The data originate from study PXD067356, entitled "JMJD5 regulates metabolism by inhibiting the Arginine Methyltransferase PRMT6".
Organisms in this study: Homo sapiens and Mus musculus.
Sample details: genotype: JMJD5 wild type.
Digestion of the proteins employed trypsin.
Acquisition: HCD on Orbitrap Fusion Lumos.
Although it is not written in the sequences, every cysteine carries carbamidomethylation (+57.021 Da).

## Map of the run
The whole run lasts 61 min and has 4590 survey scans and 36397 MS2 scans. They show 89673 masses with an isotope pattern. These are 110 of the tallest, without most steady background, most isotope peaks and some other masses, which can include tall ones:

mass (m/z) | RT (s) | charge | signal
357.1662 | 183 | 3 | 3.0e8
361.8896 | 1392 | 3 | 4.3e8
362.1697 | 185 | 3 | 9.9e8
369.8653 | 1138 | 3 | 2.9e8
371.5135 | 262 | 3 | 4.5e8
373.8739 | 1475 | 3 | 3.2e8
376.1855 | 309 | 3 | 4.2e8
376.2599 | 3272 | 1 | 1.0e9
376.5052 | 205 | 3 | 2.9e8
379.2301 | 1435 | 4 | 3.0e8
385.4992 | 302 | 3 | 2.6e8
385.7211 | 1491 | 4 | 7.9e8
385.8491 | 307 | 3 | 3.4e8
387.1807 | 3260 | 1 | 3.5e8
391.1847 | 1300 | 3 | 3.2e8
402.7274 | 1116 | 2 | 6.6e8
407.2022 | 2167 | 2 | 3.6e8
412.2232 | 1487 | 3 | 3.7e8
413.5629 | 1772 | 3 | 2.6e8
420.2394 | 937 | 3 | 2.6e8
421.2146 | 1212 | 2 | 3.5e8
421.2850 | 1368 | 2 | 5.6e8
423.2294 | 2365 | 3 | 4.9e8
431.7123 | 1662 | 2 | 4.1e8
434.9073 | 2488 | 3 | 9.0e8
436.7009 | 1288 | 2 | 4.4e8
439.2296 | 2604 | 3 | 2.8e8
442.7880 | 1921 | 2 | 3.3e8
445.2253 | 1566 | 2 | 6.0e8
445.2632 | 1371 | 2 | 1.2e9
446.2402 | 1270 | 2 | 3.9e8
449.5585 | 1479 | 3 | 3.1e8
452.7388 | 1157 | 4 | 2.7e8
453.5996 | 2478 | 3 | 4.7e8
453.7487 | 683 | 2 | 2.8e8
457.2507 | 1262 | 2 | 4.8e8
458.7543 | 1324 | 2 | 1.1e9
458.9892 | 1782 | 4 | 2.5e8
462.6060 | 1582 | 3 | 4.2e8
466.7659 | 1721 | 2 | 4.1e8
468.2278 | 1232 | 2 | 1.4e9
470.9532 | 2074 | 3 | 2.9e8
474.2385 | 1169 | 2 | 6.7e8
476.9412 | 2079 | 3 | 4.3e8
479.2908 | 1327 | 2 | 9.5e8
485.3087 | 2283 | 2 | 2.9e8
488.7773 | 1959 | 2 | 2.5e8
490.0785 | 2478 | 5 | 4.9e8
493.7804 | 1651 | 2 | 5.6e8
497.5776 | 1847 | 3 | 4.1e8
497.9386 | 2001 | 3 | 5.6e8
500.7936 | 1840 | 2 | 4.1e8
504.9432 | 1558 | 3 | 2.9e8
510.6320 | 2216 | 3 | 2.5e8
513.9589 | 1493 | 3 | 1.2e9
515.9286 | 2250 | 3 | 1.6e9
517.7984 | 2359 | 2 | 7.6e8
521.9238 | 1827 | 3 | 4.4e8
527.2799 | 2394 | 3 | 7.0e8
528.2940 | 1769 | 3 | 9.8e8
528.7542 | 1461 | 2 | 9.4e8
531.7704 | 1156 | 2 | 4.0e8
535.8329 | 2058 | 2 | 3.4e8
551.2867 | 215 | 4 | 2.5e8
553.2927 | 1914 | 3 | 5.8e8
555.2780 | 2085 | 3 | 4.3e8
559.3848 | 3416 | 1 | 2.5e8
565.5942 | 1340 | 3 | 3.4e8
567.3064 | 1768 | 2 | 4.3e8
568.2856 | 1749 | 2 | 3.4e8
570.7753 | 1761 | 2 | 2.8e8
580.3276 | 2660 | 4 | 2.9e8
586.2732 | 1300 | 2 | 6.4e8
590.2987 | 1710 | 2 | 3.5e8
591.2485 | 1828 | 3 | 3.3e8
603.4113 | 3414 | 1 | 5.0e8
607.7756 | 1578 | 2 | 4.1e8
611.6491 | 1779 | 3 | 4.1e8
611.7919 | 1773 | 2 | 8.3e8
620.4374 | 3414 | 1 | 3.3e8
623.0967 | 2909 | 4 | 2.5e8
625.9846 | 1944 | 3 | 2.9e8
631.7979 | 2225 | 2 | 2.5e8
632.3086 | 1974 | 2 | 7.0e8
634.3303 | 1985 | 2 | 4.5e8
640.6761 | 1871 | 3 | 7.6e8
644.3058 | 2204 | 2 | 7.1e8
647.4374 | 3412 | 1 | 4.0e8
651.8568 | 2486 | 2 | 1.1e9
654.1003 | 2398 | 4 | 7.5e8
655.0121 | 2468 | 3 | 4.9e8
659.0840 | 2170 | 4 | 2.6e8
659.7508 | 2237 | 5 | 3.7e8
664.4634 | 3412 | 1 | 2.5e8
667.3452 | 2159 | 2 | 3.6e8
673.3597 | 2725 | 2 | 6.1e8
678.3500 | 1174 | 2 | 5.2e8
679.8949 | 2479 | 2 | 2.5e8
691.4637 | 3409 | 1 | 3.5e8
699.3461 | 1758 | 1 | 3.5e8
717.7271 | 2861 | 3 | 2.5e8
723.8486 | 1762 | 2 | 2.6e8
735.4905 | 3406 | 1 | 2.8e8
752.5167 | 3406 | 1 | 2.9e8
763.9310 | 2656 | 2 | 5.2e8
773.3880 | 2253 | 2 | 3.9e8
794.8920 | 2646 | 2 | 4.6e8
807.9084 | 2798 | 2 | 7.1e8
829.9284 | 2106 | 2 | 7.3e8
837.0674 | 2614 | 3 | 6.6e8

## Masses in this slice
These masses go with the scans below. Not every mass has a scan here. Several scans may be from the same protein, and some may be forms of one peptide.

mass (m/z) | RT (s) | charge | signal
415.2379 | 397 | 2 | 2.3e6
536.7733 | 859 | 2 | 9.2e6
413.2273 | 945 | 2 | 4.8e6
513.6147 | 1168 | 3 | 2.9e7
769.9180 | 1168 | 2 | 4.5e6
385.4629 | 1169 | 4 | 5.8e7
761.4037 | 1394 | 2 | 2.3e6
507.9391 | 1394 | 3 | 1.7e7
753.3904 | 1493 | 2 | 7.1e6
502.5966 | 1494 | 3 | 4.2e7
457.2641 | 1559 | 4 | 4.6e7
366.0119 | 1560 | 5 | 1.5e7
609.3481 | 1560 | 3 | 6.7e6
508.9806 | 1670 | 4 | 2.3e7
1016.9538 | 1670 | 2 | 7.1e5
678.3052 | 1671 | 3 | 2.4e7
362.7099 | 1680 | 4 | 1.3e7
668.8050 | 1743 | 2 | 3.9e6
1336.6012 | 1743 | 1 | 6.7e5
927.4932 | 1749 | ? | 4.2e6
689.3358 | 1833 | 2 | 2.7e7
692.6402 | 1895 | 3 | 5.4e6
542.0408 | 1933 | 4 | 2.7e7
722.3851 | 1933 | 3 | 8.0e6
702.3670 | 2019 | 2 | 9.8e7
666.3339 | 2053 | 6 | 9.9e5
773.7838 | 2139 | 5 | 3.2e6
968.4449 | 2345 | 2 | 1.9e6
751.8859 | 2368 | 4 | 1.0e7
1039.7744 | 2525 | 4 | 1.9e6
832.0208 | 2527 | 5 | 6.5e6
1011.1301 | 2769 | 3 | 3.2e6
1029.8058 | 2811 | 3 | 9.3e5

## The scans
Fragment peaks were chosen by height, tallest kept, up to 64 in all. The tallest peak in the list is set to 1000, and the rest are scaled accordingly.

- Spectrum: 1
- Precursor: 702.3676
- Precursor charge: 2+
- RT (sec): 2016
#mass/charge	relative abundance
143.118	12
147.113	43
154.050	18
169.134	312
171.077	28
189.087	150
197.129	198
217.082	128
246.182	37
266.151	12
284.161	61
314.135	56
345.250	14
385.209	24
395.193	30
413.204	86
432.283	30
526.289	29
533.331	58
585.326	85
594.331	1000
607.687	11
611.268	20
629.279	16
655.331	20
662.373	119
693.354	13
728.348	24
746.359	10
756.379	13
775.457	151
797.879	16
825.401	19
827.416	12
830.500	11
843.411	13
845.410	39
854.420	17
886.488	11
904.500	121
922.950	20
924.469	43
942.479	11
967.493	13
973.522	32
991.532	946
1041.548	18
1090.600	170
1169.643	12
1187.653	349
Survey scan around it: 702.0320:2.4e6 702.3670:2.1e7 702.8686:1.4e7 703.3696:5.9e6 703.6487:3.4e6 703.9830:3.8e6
Peak assignments: 147.113 is y1 | 246.182 is y2 | 345.250 is y3 | 432.283 is y4 | 533.331 is y5 | 662.373 is y6 | 775.457 is y7 | 904.500 is y8 | 991.532 is y9 | 1090.600 is y10 | 1187.653 is y11 | 594.331 is y11++ | 217.082 is b2 | 314.135 is b3 | 413.204 is b4 | 629.279 is b6 | 886.488 is y8-H2O | 973.522 is y9-H2O | 1169.643 is y11-H2O | 585.326 is y11-H2O++ | 395.193 is b4-H2O | 611.268 is b6-H2O | 189.087 is a2 | 385.209 is a4 | 169.134 is internal-PV-CO | 197.129 is internal-PV | 266.151 is internal-PVS-H2O | 284.161 is internal-PVS | 526.289 is internal-PVSEI | 655.331 is internal-PVSEIE
Match: SEPVSEIETSVVK
Conf.: 99%
From: Pleckstrin homology domain-containing family A member 5 (PLEKHA5, Q9HAU0)

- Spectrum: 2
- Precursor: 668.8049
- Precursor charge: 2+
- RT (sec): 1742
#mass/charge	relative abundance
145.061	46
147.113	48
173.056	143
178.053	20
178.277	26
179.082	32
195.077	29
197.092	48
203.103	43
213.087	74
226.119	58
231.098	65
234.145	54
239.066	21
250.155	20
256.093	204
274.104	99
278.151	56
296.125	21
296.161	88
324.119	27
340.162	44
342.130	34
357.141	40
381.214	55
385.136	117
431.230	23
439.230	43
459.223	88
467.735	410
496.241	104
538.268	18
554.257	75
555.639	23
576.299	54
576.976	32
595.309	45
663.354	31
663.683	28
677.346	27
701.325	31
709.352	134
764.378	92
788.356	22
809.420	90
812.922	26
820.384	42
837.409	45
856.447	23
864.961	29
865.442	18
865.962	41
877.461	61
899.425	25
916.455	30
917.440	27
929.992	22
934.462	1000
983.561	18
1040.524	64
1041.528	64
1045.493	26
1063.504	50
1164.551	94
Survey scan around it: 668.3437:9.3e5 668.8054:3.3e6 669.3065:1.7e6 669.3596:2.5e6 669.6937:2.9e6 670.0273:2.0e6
Peak assignments: 147.113 is y1 | 234.145 is y2 | 381.214 is y3 | 496.241 is y4 | 595.309 is y5 | 709.352 is y6 | 837.409 is y7 | 934.462 is y8 | 467.735 is y8++ | 1063.504 is y9 | 1164.551 is y10 | 173.056 is b1 | 274.104 is b2 | 820.384 is y7-NH3 | 916.455 is y8-H2O | 917.440 is y8-NH3 | 459.223 is y8-NH3++ | 1045.493 is y9-H2O | 256.093 is b2-H2O | 385.136 is b3-H2O | 145.061 is a1 | 203.103 is internal-TE-CO | 213.087 is internal-TE-H2O | 226.119 is internal-PQ | 231.098 is internal-TE | 340.162 is internal-PQN | 439.230 is internal-PQNV | 554.257 is internal-PQNVD | 701.325 is internal-PQNVDF
Match: [Carbamyl]-ETEPQNVDFSK
Conf.: 90%
From: Pleckstrin homology domain-containing family A member 5 (PLEKHA5, Q9HAU0)

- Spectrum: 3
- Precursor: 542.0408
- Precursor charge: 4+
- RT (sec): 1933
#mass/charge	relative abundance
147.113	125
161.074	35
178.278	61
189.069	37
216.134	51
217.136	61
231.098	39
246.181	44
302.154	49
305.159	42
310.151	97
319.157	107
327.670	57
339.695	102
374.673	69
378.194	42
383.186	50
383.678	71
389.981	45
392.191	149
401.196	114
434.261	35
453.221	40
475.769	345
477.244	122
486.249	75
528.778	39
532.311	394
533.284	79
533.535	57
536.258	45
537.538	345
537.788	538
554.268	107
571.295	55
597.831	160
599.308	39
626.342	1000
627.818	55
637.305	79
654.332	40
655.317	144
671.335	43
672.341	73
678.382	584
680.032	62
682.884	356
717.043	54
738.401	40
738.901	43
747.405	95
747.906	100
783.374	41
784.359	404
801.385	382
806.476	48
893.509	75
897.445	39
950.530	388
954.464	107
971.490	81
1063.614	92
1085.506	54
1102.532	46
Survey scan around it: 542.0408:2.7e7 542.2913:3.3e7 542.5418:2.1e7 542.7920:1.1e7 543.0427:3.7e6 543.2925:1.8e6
Peak assignments: 147.113 is y1 | 246.181 is y2 | 434.261 is y4 | 678.382 is y6 | 339.695 is y6++ | 806.476 is y7 | 893.509 is y8 | 950.530 is y9 | 475.769 is y9++ | 1063.614 is y10 | 532.311 is y10++ | 597.831 is y11++ | 626.342 is y12++ | 682.884 is y13++ | 747.405 is y14++ | 571.295 is b5 | 672.341 is b6 | 801.385 is b7 | 401.196 is b7++ | 971.490 is b9 | 486.249 is b9++ | 1102.532 is b10 | 738.401 is y14-H2O++ | 453.221 is b4-NH3 | 554.268 is b5-NH3 | 654.332 is b6-H2O | 655.317 is b6-NH3 | 327.670 is b6-H2O++ | 783.374 is b7-H2O | 784.359 is b7-NH3 | 392.191 is b7-H2O++ | 897.445 is b8-NH3 | 954.464 is b9-NH3 | 477.244 is b9-H2O++ | 1085.506 is b10-NH3 | 599.308 is b11-H2O++ | 627.818 is b12-H2O++ | 671.335 is b13-H2O++ | 537.538 is precursor-H2O++++ | 537.788 is precursor-NH3++++ | 161.074 is internal-GM-CO | 189.069 is internal-GM | 216.134 is internal-SK | 231.098 is internal-TE | 302.154 is internal-IGM | 738.901 is y14-H2O++ isotope | 747.906 is y14++ isotope
Match: QQRGTTEIGMIGSKPFSTVK
Conf.: 99%
From: Pleckstrin homology domain-containing family A member 5 (PLEKHA5, Q9HAU0)

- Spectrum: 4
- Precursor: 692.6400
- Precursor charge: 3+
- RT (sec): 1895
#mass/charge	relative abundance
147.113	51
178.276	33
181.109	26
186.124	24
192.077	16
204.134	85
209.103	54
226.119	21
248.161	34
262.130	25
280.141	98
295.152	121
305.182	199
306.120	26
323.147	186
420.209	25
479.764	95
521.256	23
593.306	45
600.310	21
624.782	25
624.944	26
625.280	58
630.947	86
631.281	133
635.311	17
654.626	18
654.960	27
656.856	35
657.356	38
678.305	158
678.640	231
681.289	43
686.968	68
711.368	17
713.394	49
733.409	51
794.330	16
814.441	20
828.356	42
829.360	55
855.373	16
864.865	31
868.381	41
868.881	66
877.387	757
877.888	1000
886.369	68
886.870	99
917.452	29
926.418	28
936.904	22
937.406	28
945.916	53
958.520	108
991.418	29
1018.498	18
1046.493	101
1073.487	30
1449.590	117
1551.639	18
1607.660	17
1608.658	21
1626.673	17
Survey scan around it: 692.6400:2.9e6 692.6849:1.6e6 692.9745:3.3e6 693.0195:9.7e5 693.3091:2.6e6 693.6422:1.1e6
Peak assignments: 147.113 is y1 | 204.134 is y2 | 305.182 is y3 | 420.209 is y4 | 521.256 is y5 | 681.289 is y6 | 828.356 is y7 | 991.418 is y8 | 877.387 is y14++ | 945.916 is y15++ | 630.947 is y15+++ | 654.626 is y16+++ | 323.147 is b3 | 624.782 is b10++ | 886.369 is b14++ | 186.124 is y2-H2O | 868.381 is y14-H2O++ | 868.881 is y14-NH3++ | 937.406 is y15-NH3++ | 295.152 is a3 | 686.968 is precursor-NH3+++ | 631.281 is y15+++ isotope | 654.960 is y16+++ isotope | 877.888 is y14++ isotope | 886.870 is b14++ isotope
Match: [Carbamyl]-AAHPNMRTYYFCTDTGK
Conf.: 85%
From: Pleckstrin homology domain-containing family A member 5 (PLEKHA5, Q9HAU0)

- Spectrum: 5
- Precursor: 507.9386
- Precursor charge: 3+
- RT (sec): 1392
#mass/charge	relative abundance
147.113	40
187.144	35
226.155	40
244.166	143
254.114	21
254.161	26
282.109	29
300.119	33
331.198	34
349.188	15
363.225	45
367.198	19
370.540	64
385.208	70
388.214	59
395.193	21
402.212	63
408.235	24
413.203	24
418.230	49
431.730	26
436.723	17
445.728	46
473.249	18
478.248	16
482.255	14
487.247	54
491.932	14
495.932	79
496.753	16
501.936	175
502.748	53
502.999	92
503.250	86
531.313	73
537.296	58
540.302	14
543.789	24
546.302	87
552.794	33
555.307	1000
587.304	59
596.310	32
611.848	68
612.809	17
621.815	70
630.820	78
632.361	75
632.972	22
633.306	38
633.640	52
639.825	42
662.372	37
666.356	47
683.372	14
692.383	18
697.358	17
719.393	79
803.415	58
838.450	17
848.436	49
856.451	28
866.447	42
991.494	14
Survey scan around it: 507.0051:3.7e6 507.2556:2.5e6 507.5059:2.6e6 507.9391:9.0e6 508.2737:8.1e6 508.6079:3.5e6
Peak assignments: 147.113 is y1 | 244.166 is y2 | 331.198 is y3 | 418.230 is y4 | 531.313 is y5 | 632.361 is y6 | 719.393 is y7 | 856.451 is y8 | 555.307 is y10++ | 611.848 is y11++ | 408.235 is y11+++ | 662.372 is y12++ | 300.119 is b3 | 413.203 is b4 | 666.356 is b6 | 803.415 is b7 | 402.212 is b7++ | 445.728 is b8++ | 991.494 is b9 | 552.794 is b10++ | 596.310 is b11++ | 639.825 is b12++ | 226.155 is y2-H2O | 838.450 is y8-H2O | 546.302 is y10-H2O++ | 282.109 is b3-H2O | 395.193 is b4-H2O | 436.723 is b8-H2O++ | 487.247 is b9-H2O++ | 543.789 is b10-H2O++ | 587.304 is b11-H2O++ | 630.820 is b12-H2O++ | 385.208 is a4 | 501.936 is precursor-H2O+++ | 254.161 is internal-PR | 692.383 is internal-PRHSTL
Match: [Gln->pyro-Glu]-QSTLPRHSTLSSPK
Conf.: 99%
From: Pleckstrin homology domain-containing family A member 5 (PLEKHA5, Q9HAU0)

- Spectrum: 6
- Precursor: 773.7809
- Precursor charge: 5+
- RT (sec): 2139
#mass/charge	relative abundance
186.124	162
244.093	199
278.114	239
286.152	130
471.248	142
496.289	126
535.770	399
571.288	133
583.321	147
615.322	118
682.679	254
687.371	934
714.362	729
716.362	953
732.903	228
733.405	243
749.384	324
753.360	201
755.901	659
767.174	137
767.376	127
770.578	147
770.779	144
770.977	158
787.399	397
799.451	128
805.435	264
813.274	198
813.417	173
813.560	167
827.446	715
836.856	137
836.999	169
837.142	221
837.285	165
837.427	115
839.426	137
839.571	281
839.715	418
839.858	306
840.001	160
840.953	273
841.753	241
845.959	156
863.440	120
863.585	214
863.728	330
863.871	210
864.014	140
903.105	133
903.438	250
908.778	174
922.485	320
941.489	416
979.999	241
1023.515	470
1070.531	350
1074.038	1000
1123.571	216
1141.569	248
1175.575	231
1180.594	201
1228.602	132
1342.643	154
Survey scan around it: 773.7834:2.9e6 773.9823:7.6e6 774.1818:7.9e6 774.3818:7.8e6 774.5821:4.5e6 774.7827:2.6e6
Peak assignments: 687.371 is y13++ | 755.901 is y14++ | 805.435 is y15++ | 840.953 is y16++ | 922.485 is y17++ | 615.322 is y17+++ | 979.999 is y18++ | 1023.515 is y19++ | 682.679 is y19+++ | 1074.038 is y20++ | 716.362 is y20+++ | 1123.571 is y21++ | 749.384 is y21+++ | 1180.594 is y22++ | 787.399 is y22+++ | 841.753 is y23+++ | 908.778 is y25+++ | 286.152 is b2 | 496.289 is b4 | 583.321 is b5 | 714.362 is b6 | 827.446 is b7 | 941.489 is b8 | 471.248 is b8++ | 1070.531 is b9 | 535.770 is b9++ | 1141.569 is b10 | 571.288 is b10++ | 1228.602 is b11 | 1342.643 is b12 | 753.360 is b13++ | 799.451 is a7 | 244.093 is internal-NE | 278.114 is internal-NY
Match: ERPISMINEASNYNVTSDYAVHPMSPVGRTSRASK
Conf.: 99%
From: Pleckstrin homology domain-containing family A member 5 (PLEKHA5, Q9HAU0)

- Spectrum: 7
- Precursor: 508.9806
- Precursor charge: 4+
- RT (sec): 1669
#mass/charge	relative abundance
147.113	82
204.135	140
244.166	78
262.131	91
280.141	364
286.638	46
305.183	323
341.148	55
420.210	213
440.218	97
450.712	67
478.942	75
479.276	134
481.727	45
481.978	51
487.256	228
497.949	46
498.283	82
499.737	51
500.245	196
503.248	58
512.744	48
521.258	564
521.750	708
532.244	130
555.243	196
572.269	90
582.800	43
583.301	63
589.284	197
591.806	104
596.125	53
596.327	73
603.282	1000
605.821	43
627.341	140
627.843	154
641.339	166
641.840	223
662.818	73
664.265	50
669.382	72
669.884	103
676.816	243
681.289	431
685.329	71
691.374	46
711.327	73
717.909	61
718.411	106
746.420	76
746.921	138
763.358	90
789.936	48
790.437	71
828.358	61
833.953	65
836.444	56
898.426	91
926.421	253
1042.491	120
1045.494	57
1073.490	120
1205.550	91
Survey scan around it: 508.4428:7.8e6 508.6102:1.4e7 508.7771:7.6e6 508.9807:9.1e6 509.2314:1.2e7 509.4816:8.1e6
Relative to scan 4, this peptide measures about 43.00 Da lighter. Shared peaks include scan 4's y1, y2, y3, y4, y5, y6 and y7. Shifted by that mass, divided by the ion's charge: scan 4's b3 to 280.141, b10++ to 603.282.
Peak assignments: 147.113 is y1 | 204.135 is y2 | 305.183 is y3 | 420.210 is y4 | 521.258 is y5 | 681.289 is y6 | 341.148 is y6++ | 828.358 is y7 | 280.141 is b3 | 440.218 is b8++ | 1042.491 is b9 | 521.750 is b9++ | 1205.550 is b10 | 603.282 is b10++ | 676.816 is b11++ | 503.248 is y5-H2O | 664.265 is y6-NH3 | 262.131 is b3-H2O | 512.744 is b9-H2O++ | 763.358 is internal-PNMRTY
Match: AAHPNMRTYYFCTDTGK
Conf.: 99%
From: Pleckstrin homology domain-containing family A member 5 (PLEKHA5, Q9HAU0)

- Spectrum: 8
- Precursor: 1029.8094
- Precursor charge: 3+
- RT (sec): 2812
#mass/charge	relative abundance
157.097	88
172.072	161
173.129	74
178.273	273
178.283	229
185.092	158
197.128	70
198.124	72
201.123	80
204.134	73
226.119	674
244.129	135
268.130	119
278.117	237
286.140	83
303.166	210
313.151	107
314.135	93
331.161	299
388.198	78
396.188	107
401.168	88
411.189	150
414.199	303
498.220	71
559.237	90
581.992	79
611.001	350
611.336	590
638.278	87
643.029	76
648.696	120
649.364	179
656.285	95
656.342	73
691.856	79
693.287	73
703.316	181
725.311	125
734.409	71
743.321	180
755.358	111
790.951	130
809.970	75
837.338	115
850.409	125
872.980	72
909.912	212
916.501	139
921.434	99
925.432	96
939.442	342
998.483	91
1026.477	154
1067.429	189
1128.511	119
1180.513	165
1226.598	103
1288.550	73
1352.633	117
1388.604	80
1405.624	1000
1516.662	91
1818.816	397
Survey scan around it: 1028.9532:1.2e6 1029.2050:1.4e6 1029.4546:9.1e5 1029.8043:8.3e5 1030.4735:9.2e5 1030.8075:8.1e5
Peak assignments: 278.117 is y2 | 693.287 is y5 | 837.338 is y7 | 1067.429 is y9 | 1180.513 is y10 | 1405.624 is y12 | 703.316 is y12++ | 1818.816 is y16 | 909.912 is y16++ | 244.129 is b2 | 331.161 is b3 | 1388.604 is y12-NH3 | 1516.662 is y13-NH3 | 226.119 is b2-H2O | 313.151 is b3-H2O | 303.166 is a3 | 268.130 is internal-PST-H2O | 286.140 is internal-PST | 314.135 is internal-SPE | 401.168 is internal-SPES | 411.189 is internal-PSPE | 414.199 is internal-PSTQ | 498.220 is internal-PSPES | 559.237 is internal-PESSAS
Match: [Carbamyl]-SLSPSPESSASPVPSTQPQLTEGSHFMCV
Conf.: 40%
From: Pleckstrin homology domain-containing family A member 5 (PLEKHA5, Q9HAU0), if the peptide is right

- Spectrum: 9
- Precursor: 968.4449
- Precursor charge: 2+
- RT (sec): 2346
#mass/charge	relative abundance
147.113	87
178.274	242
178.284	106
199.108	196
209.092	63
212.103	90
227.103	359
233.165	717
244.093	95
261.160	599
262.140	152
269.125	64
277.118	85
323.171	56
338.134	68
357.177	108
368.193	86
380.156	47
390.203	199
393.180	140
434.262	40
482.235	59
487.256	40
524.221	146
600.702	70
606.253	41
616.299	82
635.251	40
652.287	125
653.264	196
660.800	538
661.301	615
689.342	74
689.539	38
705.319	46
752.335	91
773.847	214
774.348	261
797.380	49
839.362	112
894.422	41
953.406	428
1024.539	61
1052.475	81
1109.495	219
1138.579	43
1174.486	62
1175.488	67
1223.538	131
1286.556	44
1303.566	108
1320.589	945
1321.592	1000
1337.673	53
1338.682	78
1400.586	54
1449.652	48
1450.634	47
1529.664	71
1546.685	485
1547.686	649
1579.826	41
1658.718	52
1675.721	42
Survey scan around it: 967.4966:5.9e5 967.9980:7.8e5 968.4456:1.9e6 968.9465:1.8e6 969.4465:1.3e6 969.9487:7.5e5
Peak assignments: 147.113 is y1 | 262.140 is y2 | 393.180 is y3 | 524.221 is y4 | 653.264 is y5 | 752.335 is y6 | 839.362 is y7 | 953.406 is y8 | 1052.475 is y9 | 1109.495 is y10 | 1223.538 is y11 | 1320.589 is y12 | 660.800 is y12++ | 1546.685 is y14 | 773.847 is y14++ | 1675.721 is y15 | 261.160 is b2 | 390.203 is b3 | 487.256 is b4 | 616.299 is b5 | 635.251 is y5-H2O | 1303.566 is y12-NH3 | 652.287 is y12-NH3++ | 1529.664 is y14-NH3 | 1658.718 is y15-NH3 | 233.165 is a2 | 199.108 is internal-EP-CO | 209.092 is internal-EP-H2O | 212.103 is internal-PN | 227.103 is internal-EP | 269.125 is internal-PNG | 277.118 is internal-FE | 368.193 is internal-PNGV | 482.235 is internal-PNGVN | 661.301 is y12++ isotope | 774.348 is y14++ isotope | 1321.592 is y12 isotope | 1547.686 is y14 isotope
Match: LFEPEPNGVNSVEMMDK
Conf.: 99%
From: Pleckstrin homology domain-containing family A member 5 (PLEKHA5, Q9HAU0)

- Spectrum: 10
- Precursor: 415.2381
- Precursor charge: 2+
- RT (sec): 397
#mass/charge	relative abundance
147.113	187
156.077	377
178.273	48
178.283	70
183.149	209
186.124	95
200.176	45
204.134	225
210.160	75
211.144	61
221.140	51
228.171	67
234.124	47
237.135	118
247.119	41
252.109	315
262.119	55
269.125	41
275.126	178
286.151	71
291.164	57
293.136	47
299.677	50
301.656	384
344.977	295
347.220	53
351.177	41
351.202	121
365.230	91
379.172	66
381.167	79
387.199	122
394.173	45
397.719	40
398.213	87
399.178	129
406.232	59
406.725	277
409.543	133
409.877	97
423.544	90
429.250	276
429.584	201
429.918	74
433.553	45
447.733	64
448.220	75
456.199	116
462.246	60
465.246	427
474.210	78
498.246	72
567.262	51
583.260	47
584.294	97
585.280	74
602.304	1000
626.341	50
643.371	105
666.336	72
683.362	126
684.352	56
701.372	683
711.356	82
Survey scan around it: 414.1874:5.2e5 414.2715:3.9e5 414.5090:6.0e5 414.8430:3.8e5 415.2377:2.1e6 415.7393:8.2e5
Peak assignments: 147.113 is y1 | 204.134 is y2 | 351.202 is y3 | 465.246 is y4 | 602.304 is y5 | 301.656 is y5++ | 701.372 is y6 | 228.171 is b2 | 365.230 is b3 | 626.341 is b5 | 683.362 is b6 | 186.124 is y2-H2O | 448.220 is y4-NH3 | 585.280 is y5-NH3 | 684.352 is y6-NH3 | 210.160 is b2-H2O | 211.144 is b2-NH3 | 347.220 is b3-H2O | 462.246 is b4-NH3 | 666.336 is b6-NH3 | 200.176 is a2 | 406.232 is precursor-H2O++ | 406.725 is precursor-NH3++ | 234.124 is internal-NF-CO | 237.135 is internal-VH | 252.109 is internal-HN | 262.119 is internal-NF | 351.177 is internal-VHN | 399.178 is internal-HNF | 456.199 is internal-HNFG | 498.246 is internal-VHNF
Match: KVHNFGK
Conf.: 99%
From: Pleckstrin homology domain-containing family A member 5 (PLEKHA5, Q9HAU0)

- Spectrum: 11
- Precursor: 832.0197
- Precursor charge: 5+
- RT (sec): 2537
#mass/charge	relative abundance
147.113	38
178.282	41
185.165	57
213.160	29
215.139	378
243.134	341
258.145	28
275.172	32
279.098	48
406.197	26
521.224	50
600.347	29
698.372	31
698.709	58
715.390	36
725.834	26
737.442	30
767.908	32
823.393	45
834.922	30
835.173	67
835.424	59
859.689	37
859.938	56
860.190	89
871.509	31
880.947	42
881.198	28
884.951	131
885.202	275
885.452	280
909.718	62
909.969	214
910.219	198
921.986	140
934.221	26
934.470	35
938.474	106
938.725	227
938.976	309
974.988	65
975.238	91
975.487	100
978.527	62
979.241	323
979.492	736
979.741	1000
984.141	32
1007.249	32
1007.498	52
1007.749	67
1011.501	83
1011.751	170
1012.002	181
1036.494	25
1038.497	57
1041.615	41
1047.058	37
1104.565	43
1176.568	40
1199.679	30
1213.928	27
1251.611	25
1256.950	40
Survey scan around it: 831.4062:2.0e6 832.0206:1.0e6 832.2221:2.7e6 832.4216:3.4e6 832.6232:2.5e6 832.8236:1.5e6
Peak assignments: 147.113 is y1 | 275.172 is y2 | 871.509 is y7 | 1041.615 is y9 | 1199.679 is y11 | 600.347 is y11++ | 715.390 is y13++ | 921.986 is y17++ | 978.527 is y18++ | 1047.058 is y19++ | 698.372 is y19+++ | 1104.565 is y20++ | 243.134 is b2 | 406.197 is b3 | 521.224 is b4 | 1256.950 is b33+++ | 258.145 is y2-NH3 | 215.139 is a2 | 698.709 is y19+++ isotope
Match: LEYDVTVTRNQMQEQLDHLGEVQTESAGIQRAQIQK
Conf.: 90%
From: Pleckstrin homology domain-containing family A member 5 (PLEKHA5, Q9HAU0)

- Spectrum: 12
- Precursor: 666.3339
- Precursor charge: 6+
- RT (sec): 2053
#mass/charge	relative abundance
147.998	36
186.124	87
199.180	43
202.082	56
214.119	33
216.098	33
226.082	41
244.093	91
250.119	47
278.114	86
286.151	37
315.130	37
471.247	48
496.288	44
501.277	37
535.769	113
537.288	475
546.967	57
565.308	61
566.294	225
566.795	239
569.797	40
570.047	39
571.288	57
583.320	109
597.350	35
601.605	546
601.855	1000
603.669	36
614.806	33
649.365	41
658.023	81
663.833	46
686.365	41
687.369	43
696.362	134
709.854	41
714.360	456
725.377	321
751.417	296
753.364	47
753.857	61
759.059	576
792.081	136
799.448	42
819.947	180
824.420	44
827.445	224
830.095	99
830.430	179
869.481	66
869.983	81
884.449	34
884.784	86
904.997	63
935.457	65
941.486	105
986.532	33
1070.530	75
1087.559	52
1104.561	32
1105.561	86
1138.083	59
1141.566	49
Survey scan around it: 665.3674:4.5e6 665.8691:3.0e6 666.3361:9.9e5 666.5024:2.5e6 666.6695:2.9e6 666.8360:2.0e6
Compared with scan 6, the neutral mass is about 128.09 Da heavier. The peaks in common include that scan's b7, b8, b8++, b9, b9++, b10, b10++ and b13++. Shifted by that mass, divided by the ion's charge: that scan's y13++ to 751.417 (y14++ here), y14++ to 819.947 (y15++ here), y15++ to 869.481 (y16++ here), y16++ to 904.997 (y17++ here), y17++ to 986.532 (y18++ here).
Peak assignments: 751.417 is y14++ | 501.277 is y14+++ | 819.947 is y15++ | 546.967 is y15+++ | 869.481 is y16++ | 904.997 is y17++ | 603.669 is y17+++ | 986.532 is y18++ | 658.023 is y18+++ | 696.362 is y19+++ | 1087.559 is y20++ | 725.377 is y20+++ | 1138.083 is y21++ | 759.059 is y21+++ | 792.081 is y22+++ | 830.095 is y23+++ | 884.449 is y24+++ | 286.151 is b2 | 496.288 is b4 | 583.320 is b5 | 714.360 is b6 | 827.445 is b7 | 941.486 is b8 | 471.247 is b8++ | 1070.530 is b9 | 535.769 is b9++ | 1141.566 is b10 | 571.288 is b10++ | 614.806 is b11++ | 753.364 is b13++ | 565.308 is b5-H2O | 566.294 is b5-NH3 | 686.365 is a6 | 799.448 is a7 | 186.124 is internal-NV-CO | 202.082 is internal-SN | 214.119 is internal-NV | 216.098 is internal-NE-CO | 226.082 is internal-NE-H2O | 244.093 is internal-NE | 250.119 is internal-NY-CO | 278.114 is internal-NY | 315.130 is internal-NEA | 830.430 is y23+++ isotope | 869.983 is y16++ isotope | 884.784 is y24+++ isotope
Match: ERPISMINEASNYNVTSDYAVHPMSPVGRTSRASKK
Conf.: 99%
From: Pleckstrin homology domain-containing family A member 5 (PLEKHA5, Q9HAU0)

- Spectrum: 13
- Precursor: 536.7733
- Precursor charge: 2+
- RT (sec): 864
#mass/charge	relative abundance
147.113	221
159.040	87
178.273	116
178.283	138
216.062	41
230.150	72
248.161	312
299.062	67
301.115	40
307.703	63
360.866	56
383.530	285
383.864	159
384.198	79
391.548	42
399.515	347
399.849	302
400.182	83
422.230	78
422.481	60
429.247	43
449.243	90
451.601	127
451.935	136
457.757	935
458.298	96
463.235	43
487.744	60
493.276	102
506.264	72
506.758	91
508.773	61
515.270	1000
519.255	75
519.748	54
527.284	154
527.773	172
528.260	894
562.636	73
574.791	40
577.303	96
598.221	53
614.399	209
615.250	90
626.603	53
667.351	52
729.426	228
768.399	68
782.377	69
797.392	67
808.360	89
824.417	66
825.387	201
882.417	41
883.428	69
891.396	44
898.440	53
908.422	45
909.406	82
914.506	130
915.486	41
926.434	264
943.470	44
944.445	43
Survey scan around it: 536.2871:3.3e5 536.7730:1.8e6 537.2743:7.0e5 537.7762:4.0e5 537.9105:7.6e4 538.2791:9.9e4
Peak assignments: 147.113 is y1 | 248.161 is y2 | 458.298 is y4 | 614.399 is y5 | 307.703 is y5++ | 729.426 is y6 | 429.247 is y7++ | 914.506 is y8 | 457.757 is y8++ | 159.040 is b1 | 216.062 is b2 | 615.250 is b5 | 825.387 is b7 | 926.434 is b8 | 230.150 is y2-H2O | 449.243 is y8-NH3++ | 598.221 is b5-NH3 | 808.360 is b7-NH3 | 908.422 is b8-H2O | 909.406 is b8-NH3 | 797.392 is a7 | 898.440 is a8 | 527.773 is precursor-H2O++ | 528.260 is precursor-NH3++ | 301.115 is internal-GQD
Match: [Carbamyl]-DGQDRPLTK
Conf.: 90%
From: Pleckstrin homology domain-containing family A member 5 (PLEKHA5, Q9HAU0)

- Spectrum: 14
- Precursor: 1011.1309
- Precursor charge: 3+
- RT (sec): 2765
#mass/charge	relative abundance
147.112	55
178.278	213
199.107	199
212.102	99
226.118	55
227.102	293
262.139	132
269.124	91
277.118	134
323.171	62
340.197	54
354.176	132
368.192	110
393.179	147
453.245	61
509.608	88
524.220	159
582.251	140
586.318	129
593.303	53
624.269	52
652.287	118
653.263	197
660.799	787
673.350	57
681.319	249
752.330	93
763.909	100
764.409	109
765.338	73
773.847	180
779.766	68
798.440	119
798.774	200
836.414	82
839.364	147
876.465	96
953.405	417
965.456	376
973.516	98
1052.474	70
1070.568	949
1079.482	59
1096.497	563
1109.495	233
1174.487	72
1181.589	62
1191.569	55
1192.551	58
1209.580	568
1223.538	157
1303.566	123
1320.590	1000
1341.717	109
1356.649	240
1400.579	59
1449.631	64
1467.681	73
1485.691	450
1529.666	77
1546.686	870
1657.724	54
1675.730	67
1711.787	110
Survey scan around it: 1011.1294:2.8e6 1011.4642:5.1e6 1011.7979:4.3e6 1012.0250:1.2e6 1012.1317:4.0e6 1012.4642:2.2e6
Relative to scan 9, this peptide measures about 1095.50 Da heavier. Recurring here: that scan's y9, y10, y11, y12, y12++, y14, y14++ and y15. Moved by the same mass: that scan's b2 to 1356.649 (b11 here), b3 to 1485.691 (b12 here), b5 to 1711.787 (b14 here).
Peak assignments: 147.112 is y1 | 262.139 is y2 | 393.179 is y3 | 524.220 is y4 | 653.263 is y5 | 752.330 is y6 | 839.364 is y7 | 953.405 is y8 | 1052.474 is y9 | 1109.495 is y10 | 1223.538 is y11 | 1320.590 is y12 | 660.799 is y12++ | 1449.631 is y13 | 1546.686 is y14 | 773.847 is y14++ | 1675.730 is y15 | 586.318 is b5 | 673.350 is b6 | 836.414 is b7 | 965.456 is b8 | 1096.497 is b9 | 1209.580 is b10 | 1356.649 is b11 | 1485.691 is b12 | 1711.787 is b14 | 1303.566 is y12-NH3 | 652.287 is y12-NH3++ | 1529.666 is y14-NH3 | 765.338 is y14-NH3++ | 1657.724 is y15-H2O | 1191.569 is b10-H2O | 1192.551 is b10-NH3 | 1467.681 is b12-H2O | 1181.589 is a10 | 199.107 is internal-EP-CO | 212.102 is internal-PN | 227.102 is internal-EP | 269.124 is internal-PNG | 277.118 is internal-FE | 368.192 is internal-PNGV
Match: KTENISYEMLFEPEPNGVNSVEMMDK
Conf.: 99%
From: Pleckstrin homology domain-containing family A member 5 (PLEKHA5, Q9HAU0)

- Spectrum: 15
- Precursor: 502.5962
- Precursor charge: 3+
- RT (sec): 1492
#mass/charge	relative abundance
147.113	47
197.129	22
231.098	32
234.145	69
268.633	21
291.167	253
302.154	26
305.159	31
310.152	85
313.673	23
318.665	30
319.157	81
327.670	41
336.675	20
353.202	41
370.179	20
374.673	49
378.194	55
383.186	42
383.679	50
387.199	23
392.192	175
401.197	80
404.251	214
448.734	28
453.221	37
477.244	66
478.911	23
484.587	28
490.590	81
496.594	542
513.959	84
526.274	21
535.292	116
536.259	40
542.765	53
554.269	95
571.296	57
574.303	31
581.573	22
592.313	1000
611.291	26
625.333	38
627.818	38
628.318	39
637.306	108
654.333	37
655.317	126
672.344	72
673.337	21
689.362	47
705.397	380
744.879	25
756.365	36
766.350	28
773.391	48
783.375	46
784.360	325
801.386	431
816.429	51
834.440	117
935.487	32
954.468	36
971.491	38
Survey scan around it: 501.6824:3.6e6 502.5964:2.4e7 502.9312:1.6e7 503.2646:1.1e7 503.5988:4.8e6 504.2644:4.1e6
Against scan 3, this peptide measures about 659.37 Da lighter. The peaks in common include scan 3's b5, b6, b7, b7++, b9 and y1. Moved by the same mass, divided by the ion's charge: that scan's y8 to 234.145 (y2 here), y9 to 291.167 (y3 here), y10 to 404.251 (y4 here), y13++ to 353.202 (y7++ here).
Peak assignments: 147.113 is y1 | 234.145 is y2 | 291.167 is y3 | 404.251 is y4 | 535.292 is y5 | 592.313 is y6 | 705.397 is y7 | 353.202 is y7++ | 834.440 is y8 | 935.487 is y9 | 625.333 is y12++ | 689.362 is y13++ | 571.296 is b5 | 672.344 is b6 | 336.675 is b6++ | 801.386 is b7 | 401.197 is b7++ | 971.491 is b9 | 574.303 is y6-H2O | 816.429 is y8-H2O | 453.221 is b4-NH3 | 554.269 is b5-NH3 | 654.333 is b6-H2O | 655.317 is b6-NH3 | 327.670 is b6-H2O++ | 783.375 is b7-H2O | 784.360 is b7-NH3 | 392.192 is b7-H2O++ | 448.734 is b8-H2O++ | 954.468 is b9-NH3 | 477.244 is b9-H2O++ | 542.765 is b10-H2O++ | 627.818 is b12-H2O++ | 773.391 is a7 | 496.594 is precursor-H2O+++ | 231.098 is internal-TE | 302.154 is internal-IGM | 628.318 is b12-H2O++ isotope
Match: QQRGTTEIGMIGSK
Conf.: 99%
From: Pleckstrin homology domain-containing family A member 5 (PLEKHA5, Q9HAU0)

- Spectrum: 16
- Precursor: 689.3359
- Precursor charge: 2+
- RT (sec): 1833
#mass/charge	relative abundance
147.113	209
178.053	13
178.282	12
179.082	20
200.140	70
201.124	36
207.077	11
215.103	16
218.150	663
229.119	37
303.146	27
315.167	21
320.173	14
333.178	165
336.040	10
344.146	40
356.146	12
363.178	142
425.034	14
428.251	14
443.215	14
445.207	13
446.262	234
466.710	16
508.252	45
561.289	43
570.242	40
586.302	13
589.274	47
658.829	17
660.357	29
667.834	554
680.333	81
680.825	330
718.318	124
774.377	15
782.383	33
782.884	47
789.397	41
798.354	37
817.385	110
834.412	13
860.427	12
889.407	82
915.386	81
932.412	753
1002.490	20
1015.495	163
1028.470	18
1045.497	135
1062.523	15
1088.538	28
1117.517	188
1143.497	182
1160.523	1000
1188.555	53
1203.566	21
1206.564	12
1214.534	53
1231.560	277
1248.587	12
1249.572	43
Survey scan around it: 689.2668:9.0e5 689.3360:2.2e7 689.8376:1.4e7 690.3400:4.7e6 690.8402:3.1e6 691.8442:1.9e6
Peak assignments: 147.113 is y1 | 218.150 is y2 | 333.178 is y3 | 446.262 is y4 | 561.289 is y5 | 660.357 is y6 | 789.397 is y7 | 1015.495 is y9 | 508.252 is y9++ | 586.302 is y10++ | 207.077 is b1 | 363.178 is b2 | 589.274 is b4 | 718.318 is b5 | 817.385 is b6 | 932.412 is b7 | 466.710 is b7++ | 1045.497 is b8 | 1160.523 is b9 | 1231.560 is b10 | 200.140 is y2-H2O | 201.124 is y2-NH3 | 315.167 is y3-H2O | 428.251 is y4-H2O | 915.386 is b7-NH3 | 1028.470 is b8-NH3 | 1143.497 is b9-NH3 | 1214.534 is b10-NH3 | 179.082 is a1 | 1203.566 is a10 | 680.333 is precursor-H2O++ | 680.825 is precursor-NH3++ | 215.103 is internal-VD | 229.119 is internal-EV | 344.146 is internal-EVD | 356.146 is internal-PEE | 443.215 is internal-VDID | 570.242 is internal-PEEVD
Match: [Carbamyl]-YRPEEVDIDAK
Conf.: 85%
From: Pleckstrin homology domain-containing family A member 5 (PLEKHA5, Q9HAU0)

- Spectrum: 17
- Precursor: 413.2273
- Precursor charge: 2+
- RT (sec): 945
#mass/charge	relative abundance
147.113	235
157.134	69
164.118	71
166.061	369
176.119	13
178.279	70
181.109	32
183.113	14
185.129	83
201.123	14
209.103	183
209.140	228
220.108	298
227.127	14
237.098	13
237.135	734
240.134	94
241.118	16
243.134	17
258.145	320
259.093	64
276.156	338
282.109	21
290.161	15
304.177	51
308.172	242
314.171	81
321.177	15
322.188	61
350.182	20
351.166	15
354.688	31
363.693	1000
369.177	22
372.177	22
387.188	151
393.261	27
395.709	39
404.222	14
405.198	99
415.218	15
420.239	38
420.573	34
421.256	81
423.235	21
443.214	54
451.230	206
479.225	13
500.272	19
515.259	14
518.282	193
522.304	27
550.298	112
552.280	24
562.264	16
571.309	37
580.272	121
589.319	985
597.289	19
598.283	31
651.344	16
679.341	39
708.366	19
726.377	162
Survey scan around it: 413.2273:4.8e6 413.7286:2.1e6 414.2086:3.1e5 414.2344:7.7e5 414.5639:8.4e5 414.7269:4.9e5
Peak assignments: 147.113 is y1 | 276.156 is y2 | 405.198 is y3 | 518.282 is y4 | 589.319 is y5 | 726.377 is y6 | 363.693 is y6++ | 237.135 is b2 | 308.172 is b3 | 421.256 is b4 | 550.298 is b5 | 679.341 is b6 | 258.145 is y2-H2O | 387.188 is y3-H2O | 500.272 is y4-H2O | 571.309 is y5-H2O | 708.366 is y6-H2O | 354.688 is y6-H2O++ | 290.161 is b3-H2O | 209.140 is a2 | 393.261 is a4 | 522.304 is a5 | 651.344 is a6 | 404.222 is precursor-H2O++ | 157.134 is internal-AL-CO | 181.109 is internal-HA-CO | 185.129 is internal-AL | 209.103 is internal-HA | 243.134 is internal-LE | 259.093 is internal-EE | 314.171 is internal-ALE | 322.188 is internal-HAL | 372.177 is internal-LEE | 443.214 is internal-ALEE | 451.230 is internal-HALE
Match: VHALEEK
Conf.: 99%
From: Pleckstrin homology domain-containing family A member 5 (PLEKHA5, Q9HAU0)

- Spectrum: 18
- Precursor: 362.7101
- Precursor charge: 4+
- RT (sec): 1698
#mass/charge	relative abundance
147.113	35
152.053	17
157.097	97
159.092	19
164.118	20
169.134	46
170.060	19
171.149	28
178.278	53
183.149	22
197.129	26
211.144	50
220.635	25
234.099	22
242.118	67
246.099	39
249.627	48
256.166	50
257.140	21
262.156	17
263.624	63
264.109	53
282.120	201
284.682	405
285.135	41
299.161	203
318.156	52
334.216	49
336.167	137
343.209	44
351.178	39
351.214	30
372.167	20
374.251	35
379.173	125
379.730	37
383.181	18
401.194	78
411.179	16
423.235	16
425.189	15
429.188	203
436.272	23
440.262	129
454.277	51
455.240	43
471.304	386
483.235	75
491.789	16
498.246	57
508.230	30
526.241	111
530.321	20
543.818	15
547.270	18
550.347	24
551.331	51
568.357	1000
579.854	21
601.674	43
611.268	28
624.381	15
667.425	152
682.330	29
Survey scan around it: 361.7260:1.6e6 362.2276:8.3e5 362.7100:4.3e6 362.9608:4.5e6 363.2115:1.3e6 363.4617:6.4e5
Peak assignments: 147.113 is y1 | 374.251 is y3 | 471.304 is y4 | 568.357 is y5 | 284.682 is y5++ | 667.425 is y6 | 334.216 is y6++ | 282.120 is b3 | 429.188 is b4 | 526.241 is b5 | 263.624 is b5++ | 682.330 is b7 | 454.277 is y4-NH3 | 551.331 is y5-NH3 | 264.109 is b3-H2O | 411.179 is b4-H2O | 508.230 is b5-H2O | 401.194 is a4 | 498.246 is a5 | 157.097 is internal-VG | 169.134 is internal-PV-CO | 197.129 is internal-PV | 256.166 is internal-VGV | 257.140 is internal-HF-CO | 285.135 is internal-HF | 351.214 is internal-PPR | 372.167 is internal-SHF
Match: GSHFPVGVVPPRAK
Conf.: 99%
From: Pleckstrin homology domain-containing family A member 5 (PLEKHA5, Q9HAU0)

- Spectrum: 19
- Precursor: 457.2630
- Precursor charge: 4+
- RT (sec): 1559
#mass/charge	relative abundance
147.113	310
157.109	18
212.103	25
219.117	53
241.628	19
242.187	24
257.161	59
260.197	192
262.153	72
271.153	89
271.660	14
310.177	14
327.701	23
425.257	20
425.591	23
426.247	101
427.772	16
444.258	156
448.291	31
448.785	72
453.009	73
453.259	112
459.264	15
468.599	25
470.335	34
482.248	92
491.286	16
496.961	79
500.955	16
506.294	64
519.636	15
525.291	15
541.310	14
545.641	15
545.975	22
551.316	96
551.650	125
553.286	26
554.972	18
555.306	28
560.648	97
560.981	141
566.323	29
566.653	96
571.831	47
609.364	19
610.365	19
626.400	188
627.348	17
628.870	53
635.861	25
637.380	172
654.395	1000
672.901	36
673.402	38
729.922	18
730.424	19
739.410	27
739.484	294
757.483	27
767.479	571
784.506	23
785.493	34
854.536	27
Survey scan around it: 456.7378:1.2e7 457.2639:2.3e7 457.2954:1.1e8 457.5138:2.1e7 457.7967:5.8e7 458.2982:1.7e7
Peak assignments: 147.113 is y1 | 310.177 is y2 | 637.380 is y10++ | 425.257 is y10+++ | 672.901 is y11++ | 729.922 is y12++ | 271.153 is b2 | 482.248 is b4 | 241.628 is b4++ | 553.286 is b5 | 468.599 is b12+++ | 506.294 is b13+++ | 560.648 is b14+++ | 628.870 is y10-NH3++ | 525.291 is a5 | 453.009 is precursor-NH3++++ | 425.591 is y10+++ isotope | 453.259 is precursor-NH3++++ isotope | 560.981 is b14+++ isotope | 673.402 is y11++ isotope | 730.424 is y12++ isotope
Match: RNPNAPVVRRGWLYK
Conf.: 99%
From: Pleckstrin homology domain-containing family A member 5 (PLEKHA5, Q9HAU0)
Probably mixed in: RSLSPLIK, 2+, precursor 457.30. Ions: 260.197 is y2 | 444.258 is b4 | 470.335 is y4 | 541.310 is b5 | 654.395 is b6 | 757.483 is y7 | 767.479 is b7

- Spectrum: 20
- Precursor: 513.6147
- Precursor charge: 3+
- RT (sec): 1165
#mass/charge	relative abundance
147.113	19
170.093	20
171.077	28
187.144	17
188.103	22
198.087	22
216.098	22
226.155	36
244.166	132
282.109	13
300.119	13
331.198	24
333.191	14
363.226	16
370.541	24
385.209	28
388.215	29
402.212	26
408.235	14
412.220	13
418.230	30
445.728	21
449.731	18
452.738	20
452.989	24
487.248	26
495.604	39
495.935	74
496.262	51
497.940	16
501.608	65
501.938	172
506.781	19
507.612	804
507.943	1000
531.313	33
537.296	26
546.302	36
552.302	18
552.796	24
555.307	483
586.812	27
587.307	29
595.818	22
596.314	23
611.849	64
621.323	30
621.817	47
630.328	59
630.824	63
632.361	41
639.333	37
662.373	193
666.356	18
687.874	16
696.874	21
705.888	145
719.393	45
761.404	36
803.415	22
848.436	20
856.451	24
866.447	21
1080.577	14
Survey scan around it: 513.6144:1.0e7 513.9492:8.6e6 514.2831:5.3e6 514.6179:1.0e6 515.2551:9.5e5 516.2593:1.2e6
Relative to scan 5, the neutral mass is about 17.03 Da heavier. The peaks in common include scan 5's y5, y6, y7, y8, y10++, y11++, y11+++ and y12++.
Peak assignments: 147.113 is y1 | 244.166 is y2 | 331.198 is y3 | 418.230 is y4 | 531.313 is y5 | 632.361 is y6 | 719.393 is y7 | 856.451 is y8 | 506.781 is y9++ | 555.307 is y10++ | 611.849 is y11++ | 408.235 is y11+++ | 662.373 is y12++ | 705.888 is y13++ | 216.098 is b2 | 226.155 is y2-H2O | 546.302 is y10-H2O++ | 198.087 is b2-H2O | 300.119 is b3-NH3 | 412.220 is b4-H2O | 666.356 is b6-NH3 | 333.191 is b6-H2O++ | 803.415 is b7-NH3 | 402.212 is b7-NH3++ | 445.728 is b8-NH3++ | 552.302 is b10-H2O++ | 552.796 is b10-NH3++ | 595.818 is b11-H2O++ | 596.314 is b11-NH3++ | 639.333 is b12-H2O++ | 188.103 is a2 | 507.612 is precursor-H2O+++ | 507.943 is precursor-NH3+++ | 385.209 is internal-LSSP
Match: QSTLPRHSTLSSPK
Conf.: 99%
From: Pleckstrin homology domain-containing family A member 5 (PLEKHA5, Q9HAU0)

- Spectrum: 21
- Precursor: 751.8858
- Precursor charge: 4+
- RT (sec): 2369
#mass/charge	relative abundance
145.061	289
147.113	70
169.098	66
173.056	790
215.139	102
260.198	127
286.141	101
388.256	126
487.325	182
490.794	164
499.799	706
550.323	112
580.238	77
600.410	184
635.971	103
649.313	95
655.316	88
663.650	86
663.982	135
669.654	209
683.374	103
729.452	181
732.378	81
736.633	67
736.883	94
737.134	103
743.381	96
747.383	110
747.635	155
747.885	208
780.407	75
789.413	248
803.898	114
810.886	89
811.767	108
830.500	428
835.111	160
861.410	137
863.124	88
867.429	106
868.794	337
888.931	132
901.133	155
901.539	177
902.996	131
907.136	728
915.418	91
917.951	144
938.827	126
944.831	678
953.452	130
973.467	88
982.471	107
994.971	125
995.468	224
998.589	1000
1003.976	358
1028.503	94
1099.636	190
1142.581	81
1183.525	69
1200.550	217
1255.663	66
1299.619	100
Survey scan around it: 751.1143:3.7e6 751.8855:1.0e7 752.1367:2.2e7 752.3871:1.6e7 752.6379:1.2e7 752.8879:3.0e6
Peak assignments: 147.113 is y1 | 260.198 is y2 | 388.256 is y3 | 487.325 is y4 | 600.410 is y5 | 729.452 is y6 | 830.500 is y7 | 901.539 is y8 | 998.589 is y9 | 499.799 is y9++ | 1099.636 is y10 | 550.323 is y10++ | 683.374 is y12++ | 789.413 is y14++ | 902.996 is y16++ | 835.111 is y22+++ | 868.794 is y23+++ | 907.136 is y24+++ | 944.831 is y25+++ | 173.056 is b1 | 286.141 is b2 | 1200.550 is b10 | 1299.619 is b11 | 888.931 is b15++ | 953.452 is b16++ | 635.971 is b16+++ | 1003.976 is b17++ | 669.654 is b17+++ | 490.794 is y9-H2O++ | 732.378 is y13-NH3++ | 780.407 is y14-H2O++ | 1183.525 is b10-NH3 | 994.971 is b17-H2O++ | 995.468 is b17-NH3++ | 145.061 is a1 | 747.383 is precursor-H2O++++ | 747.635 is precursor-NH3++++ | 169.098 is internal-PA | 580.238 is internal-PDHET | 747.885 is precursor-NH3++++ isotope
Match: [Carbamyl]-ELDTAIRENDVKPDHETPATEIVQLK
Conf.: 90%
From: Pleckstrin homology domain-containing family A member 5 (PLEKHA5, Q9HAU0)

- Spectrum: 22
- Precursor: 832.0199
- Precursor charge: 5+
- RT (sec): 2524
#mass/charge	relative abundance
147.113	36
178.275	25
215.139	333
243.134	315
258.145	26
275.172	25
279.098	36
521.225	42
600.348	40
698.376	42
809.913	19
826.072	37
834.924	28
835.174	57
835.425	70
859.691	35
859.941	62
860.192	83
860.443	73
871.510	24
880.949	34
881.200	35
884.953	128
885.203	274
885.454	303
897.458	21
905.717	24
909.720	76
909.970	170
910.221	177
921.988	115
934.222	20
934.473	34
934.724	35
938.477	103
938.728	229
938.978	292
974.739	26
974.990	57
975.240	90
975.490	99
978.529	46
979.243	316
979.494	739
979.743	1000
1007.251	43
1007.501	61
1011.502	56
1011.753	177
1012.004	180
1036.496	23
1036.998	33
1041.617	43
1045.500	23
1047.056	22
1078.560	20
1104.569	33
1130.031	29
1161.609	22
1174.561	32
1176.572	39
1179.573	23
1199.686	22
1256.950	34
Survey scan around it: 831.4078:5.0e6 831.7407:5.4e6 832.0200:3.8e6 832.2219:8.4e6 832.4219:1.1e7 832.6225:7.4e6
Same precursor as scan 11 and at about the same time. Recurring here: that scan's y9, y11, y11++, y17++, y18++, y19++, y19+++ and y20++.
Peak assignments: 147.113 is y1 | 275.172 is y2 | 871.510 is y7 | 1041.617 is y9 | 1199.686 is y11 | 600.348 is y11++ | 921.988 is y17++ | 978.529 is y18++ | 1047.056 is y19++ | 698.376 is y19+++ | 1104.569 is y20++ | 243.134 is b2 | 521.225 is b4 | 1256.950 is b33+++ | 258.145 is y2-NH3 | 215.139 is a2
Match: LEYDVTVTRNQMQEQLDHLGEVQTESAGIQRAQIQK
Conf.: 90%
From: Pleckstrin homology domain-containing family A member 5 (PLEKHA5, Q9HAU0)

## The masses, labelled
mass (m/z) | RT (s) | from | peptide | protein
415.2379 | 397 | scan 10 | KVHNFGK | PLEKHA5
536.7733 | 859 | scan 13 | [Carbamyl]-DGQDRPLTK | PLEKHA5
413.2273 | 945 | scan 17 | VHALEEK | PLEKHA5
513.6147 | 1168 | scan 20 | QSTLPRHSTLSSPK | PLEKHA5
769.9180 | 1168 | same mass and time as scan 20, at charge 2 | QSTLPRHSTLSSPK | PLEKHA5
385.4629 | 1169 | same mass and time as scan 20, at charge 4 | QSTLPRHSTLSSPK | PLEKHA5
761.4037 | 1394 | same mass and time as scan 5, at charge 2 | [Gln->pyro-Glu]-QSTLPRHSTLSSPK | PLEKHA5
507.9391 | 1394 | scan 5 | [Gln->pyro-Glu]-QSTLPRHSTLSSPK | PLEKHA5
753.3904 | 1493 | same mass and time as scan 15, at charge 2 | QQRGTTEIGMIGSK | PLEKHA5
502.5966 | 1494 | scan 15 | QQRGTTEIGMIGSK | PLEKHA5
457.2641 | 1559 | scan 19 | RNPNAPVVRRGWLYK | PLEKHA5
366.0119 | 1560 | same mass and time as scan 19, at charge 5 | RNPNAPVVRRGWLYK | PLEKHA5
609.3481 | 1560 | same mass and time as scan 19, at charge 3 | RNPNAPVVRRGWLYK | PLEKHA5
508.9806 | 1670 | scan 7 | AAHPNMRTYYFCTDTGK | PLEKHA5
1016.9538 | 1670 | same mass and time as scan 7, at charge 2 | AAHPNMRTYYFCTDTGK | PLEKHA5
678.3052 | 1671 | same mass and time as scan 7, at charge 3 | AAHPNMRTYYFCTDTGK | PLEKHA5
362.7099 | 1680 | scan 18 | GSHFPVGVVPPRAK | PLEKHA5
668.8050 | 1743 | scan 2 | [Carbamyl]-ETEPQNVDFSK | PLEKHA5
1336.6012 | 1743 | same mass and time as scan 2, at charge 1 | [Carbamyl]-ETEPQNVDFSK | PLEKHA5
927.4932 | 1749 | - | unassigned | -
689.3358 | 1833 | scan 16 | [Carbamyl]-YRPEEVDIDAK | PLEKHA5
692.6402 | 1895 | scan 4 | [Carbamyl]-AAHPNMRTYYFCTDTGK | PLEKHA5
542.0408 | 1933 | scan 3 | QQRGTTEIGMIGSKPFSTVK | PLEKHA5
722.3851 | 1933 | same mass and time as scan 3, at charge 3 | QQRGTTEIGMIGSKPFSTVK | PLEKHA5
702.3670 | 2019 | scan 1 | SEPVSEIETSVVK | PLEKHA5
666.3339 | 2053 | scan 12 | ERPISMINEASNYNVTSDYAVHPMSPVGRTSRASKK | PLEKHA5
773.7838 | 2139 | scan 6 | ERPISMINEASNYNVTSDYAVHPMSPVGRTSRASK | PLEKHA5
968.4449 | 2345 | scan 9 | LFEPEPNGVNSVEMMDK | PLEKHA5
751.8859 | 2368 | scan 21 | [Carbamyl]-ELDTAIRENDVKPDHETPATEIVQLK | PLEKHA5
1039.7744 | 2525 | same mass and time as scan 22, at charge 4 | LEYDVTVTRNQMQEQLDHLGEVQTESAGIQRAQIQK | PLEKHA5
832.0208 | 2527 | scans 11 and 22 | LEYDVTVTRNQMQEQLDHLGEVQTESAGIQRAQIQK | PLEKHA5
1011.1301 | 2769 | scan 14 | KTENISYEMLFEPEPNGVNSVEMMDK | PLEKHA5
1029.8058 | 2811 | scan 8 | [Carbamyl]-SLSPSPESSASPVPSTQPQLTEGSHFMCV (only a guess) | PLEKHA5, if the peptide is right

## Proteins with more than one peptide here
- Scans 1, 2, 3, 4, 5, 6, 7, 9, 10, 11, 12, 13, 14, 15, 16, 17, 18, 19, 20, 21 and 22: 18 peptides of Pleckstrin homology domain-containing family A member 5 (PLEKHA5, Q9HAU0). These scans cover residues 116-157, 164-178, 238-254, 332-340, 515-528, 628-638, 649-655, 725-760, 777-796, 828-854, 958-994 and 998-1023 of its 1116 residues. Scan 8 may belong here too.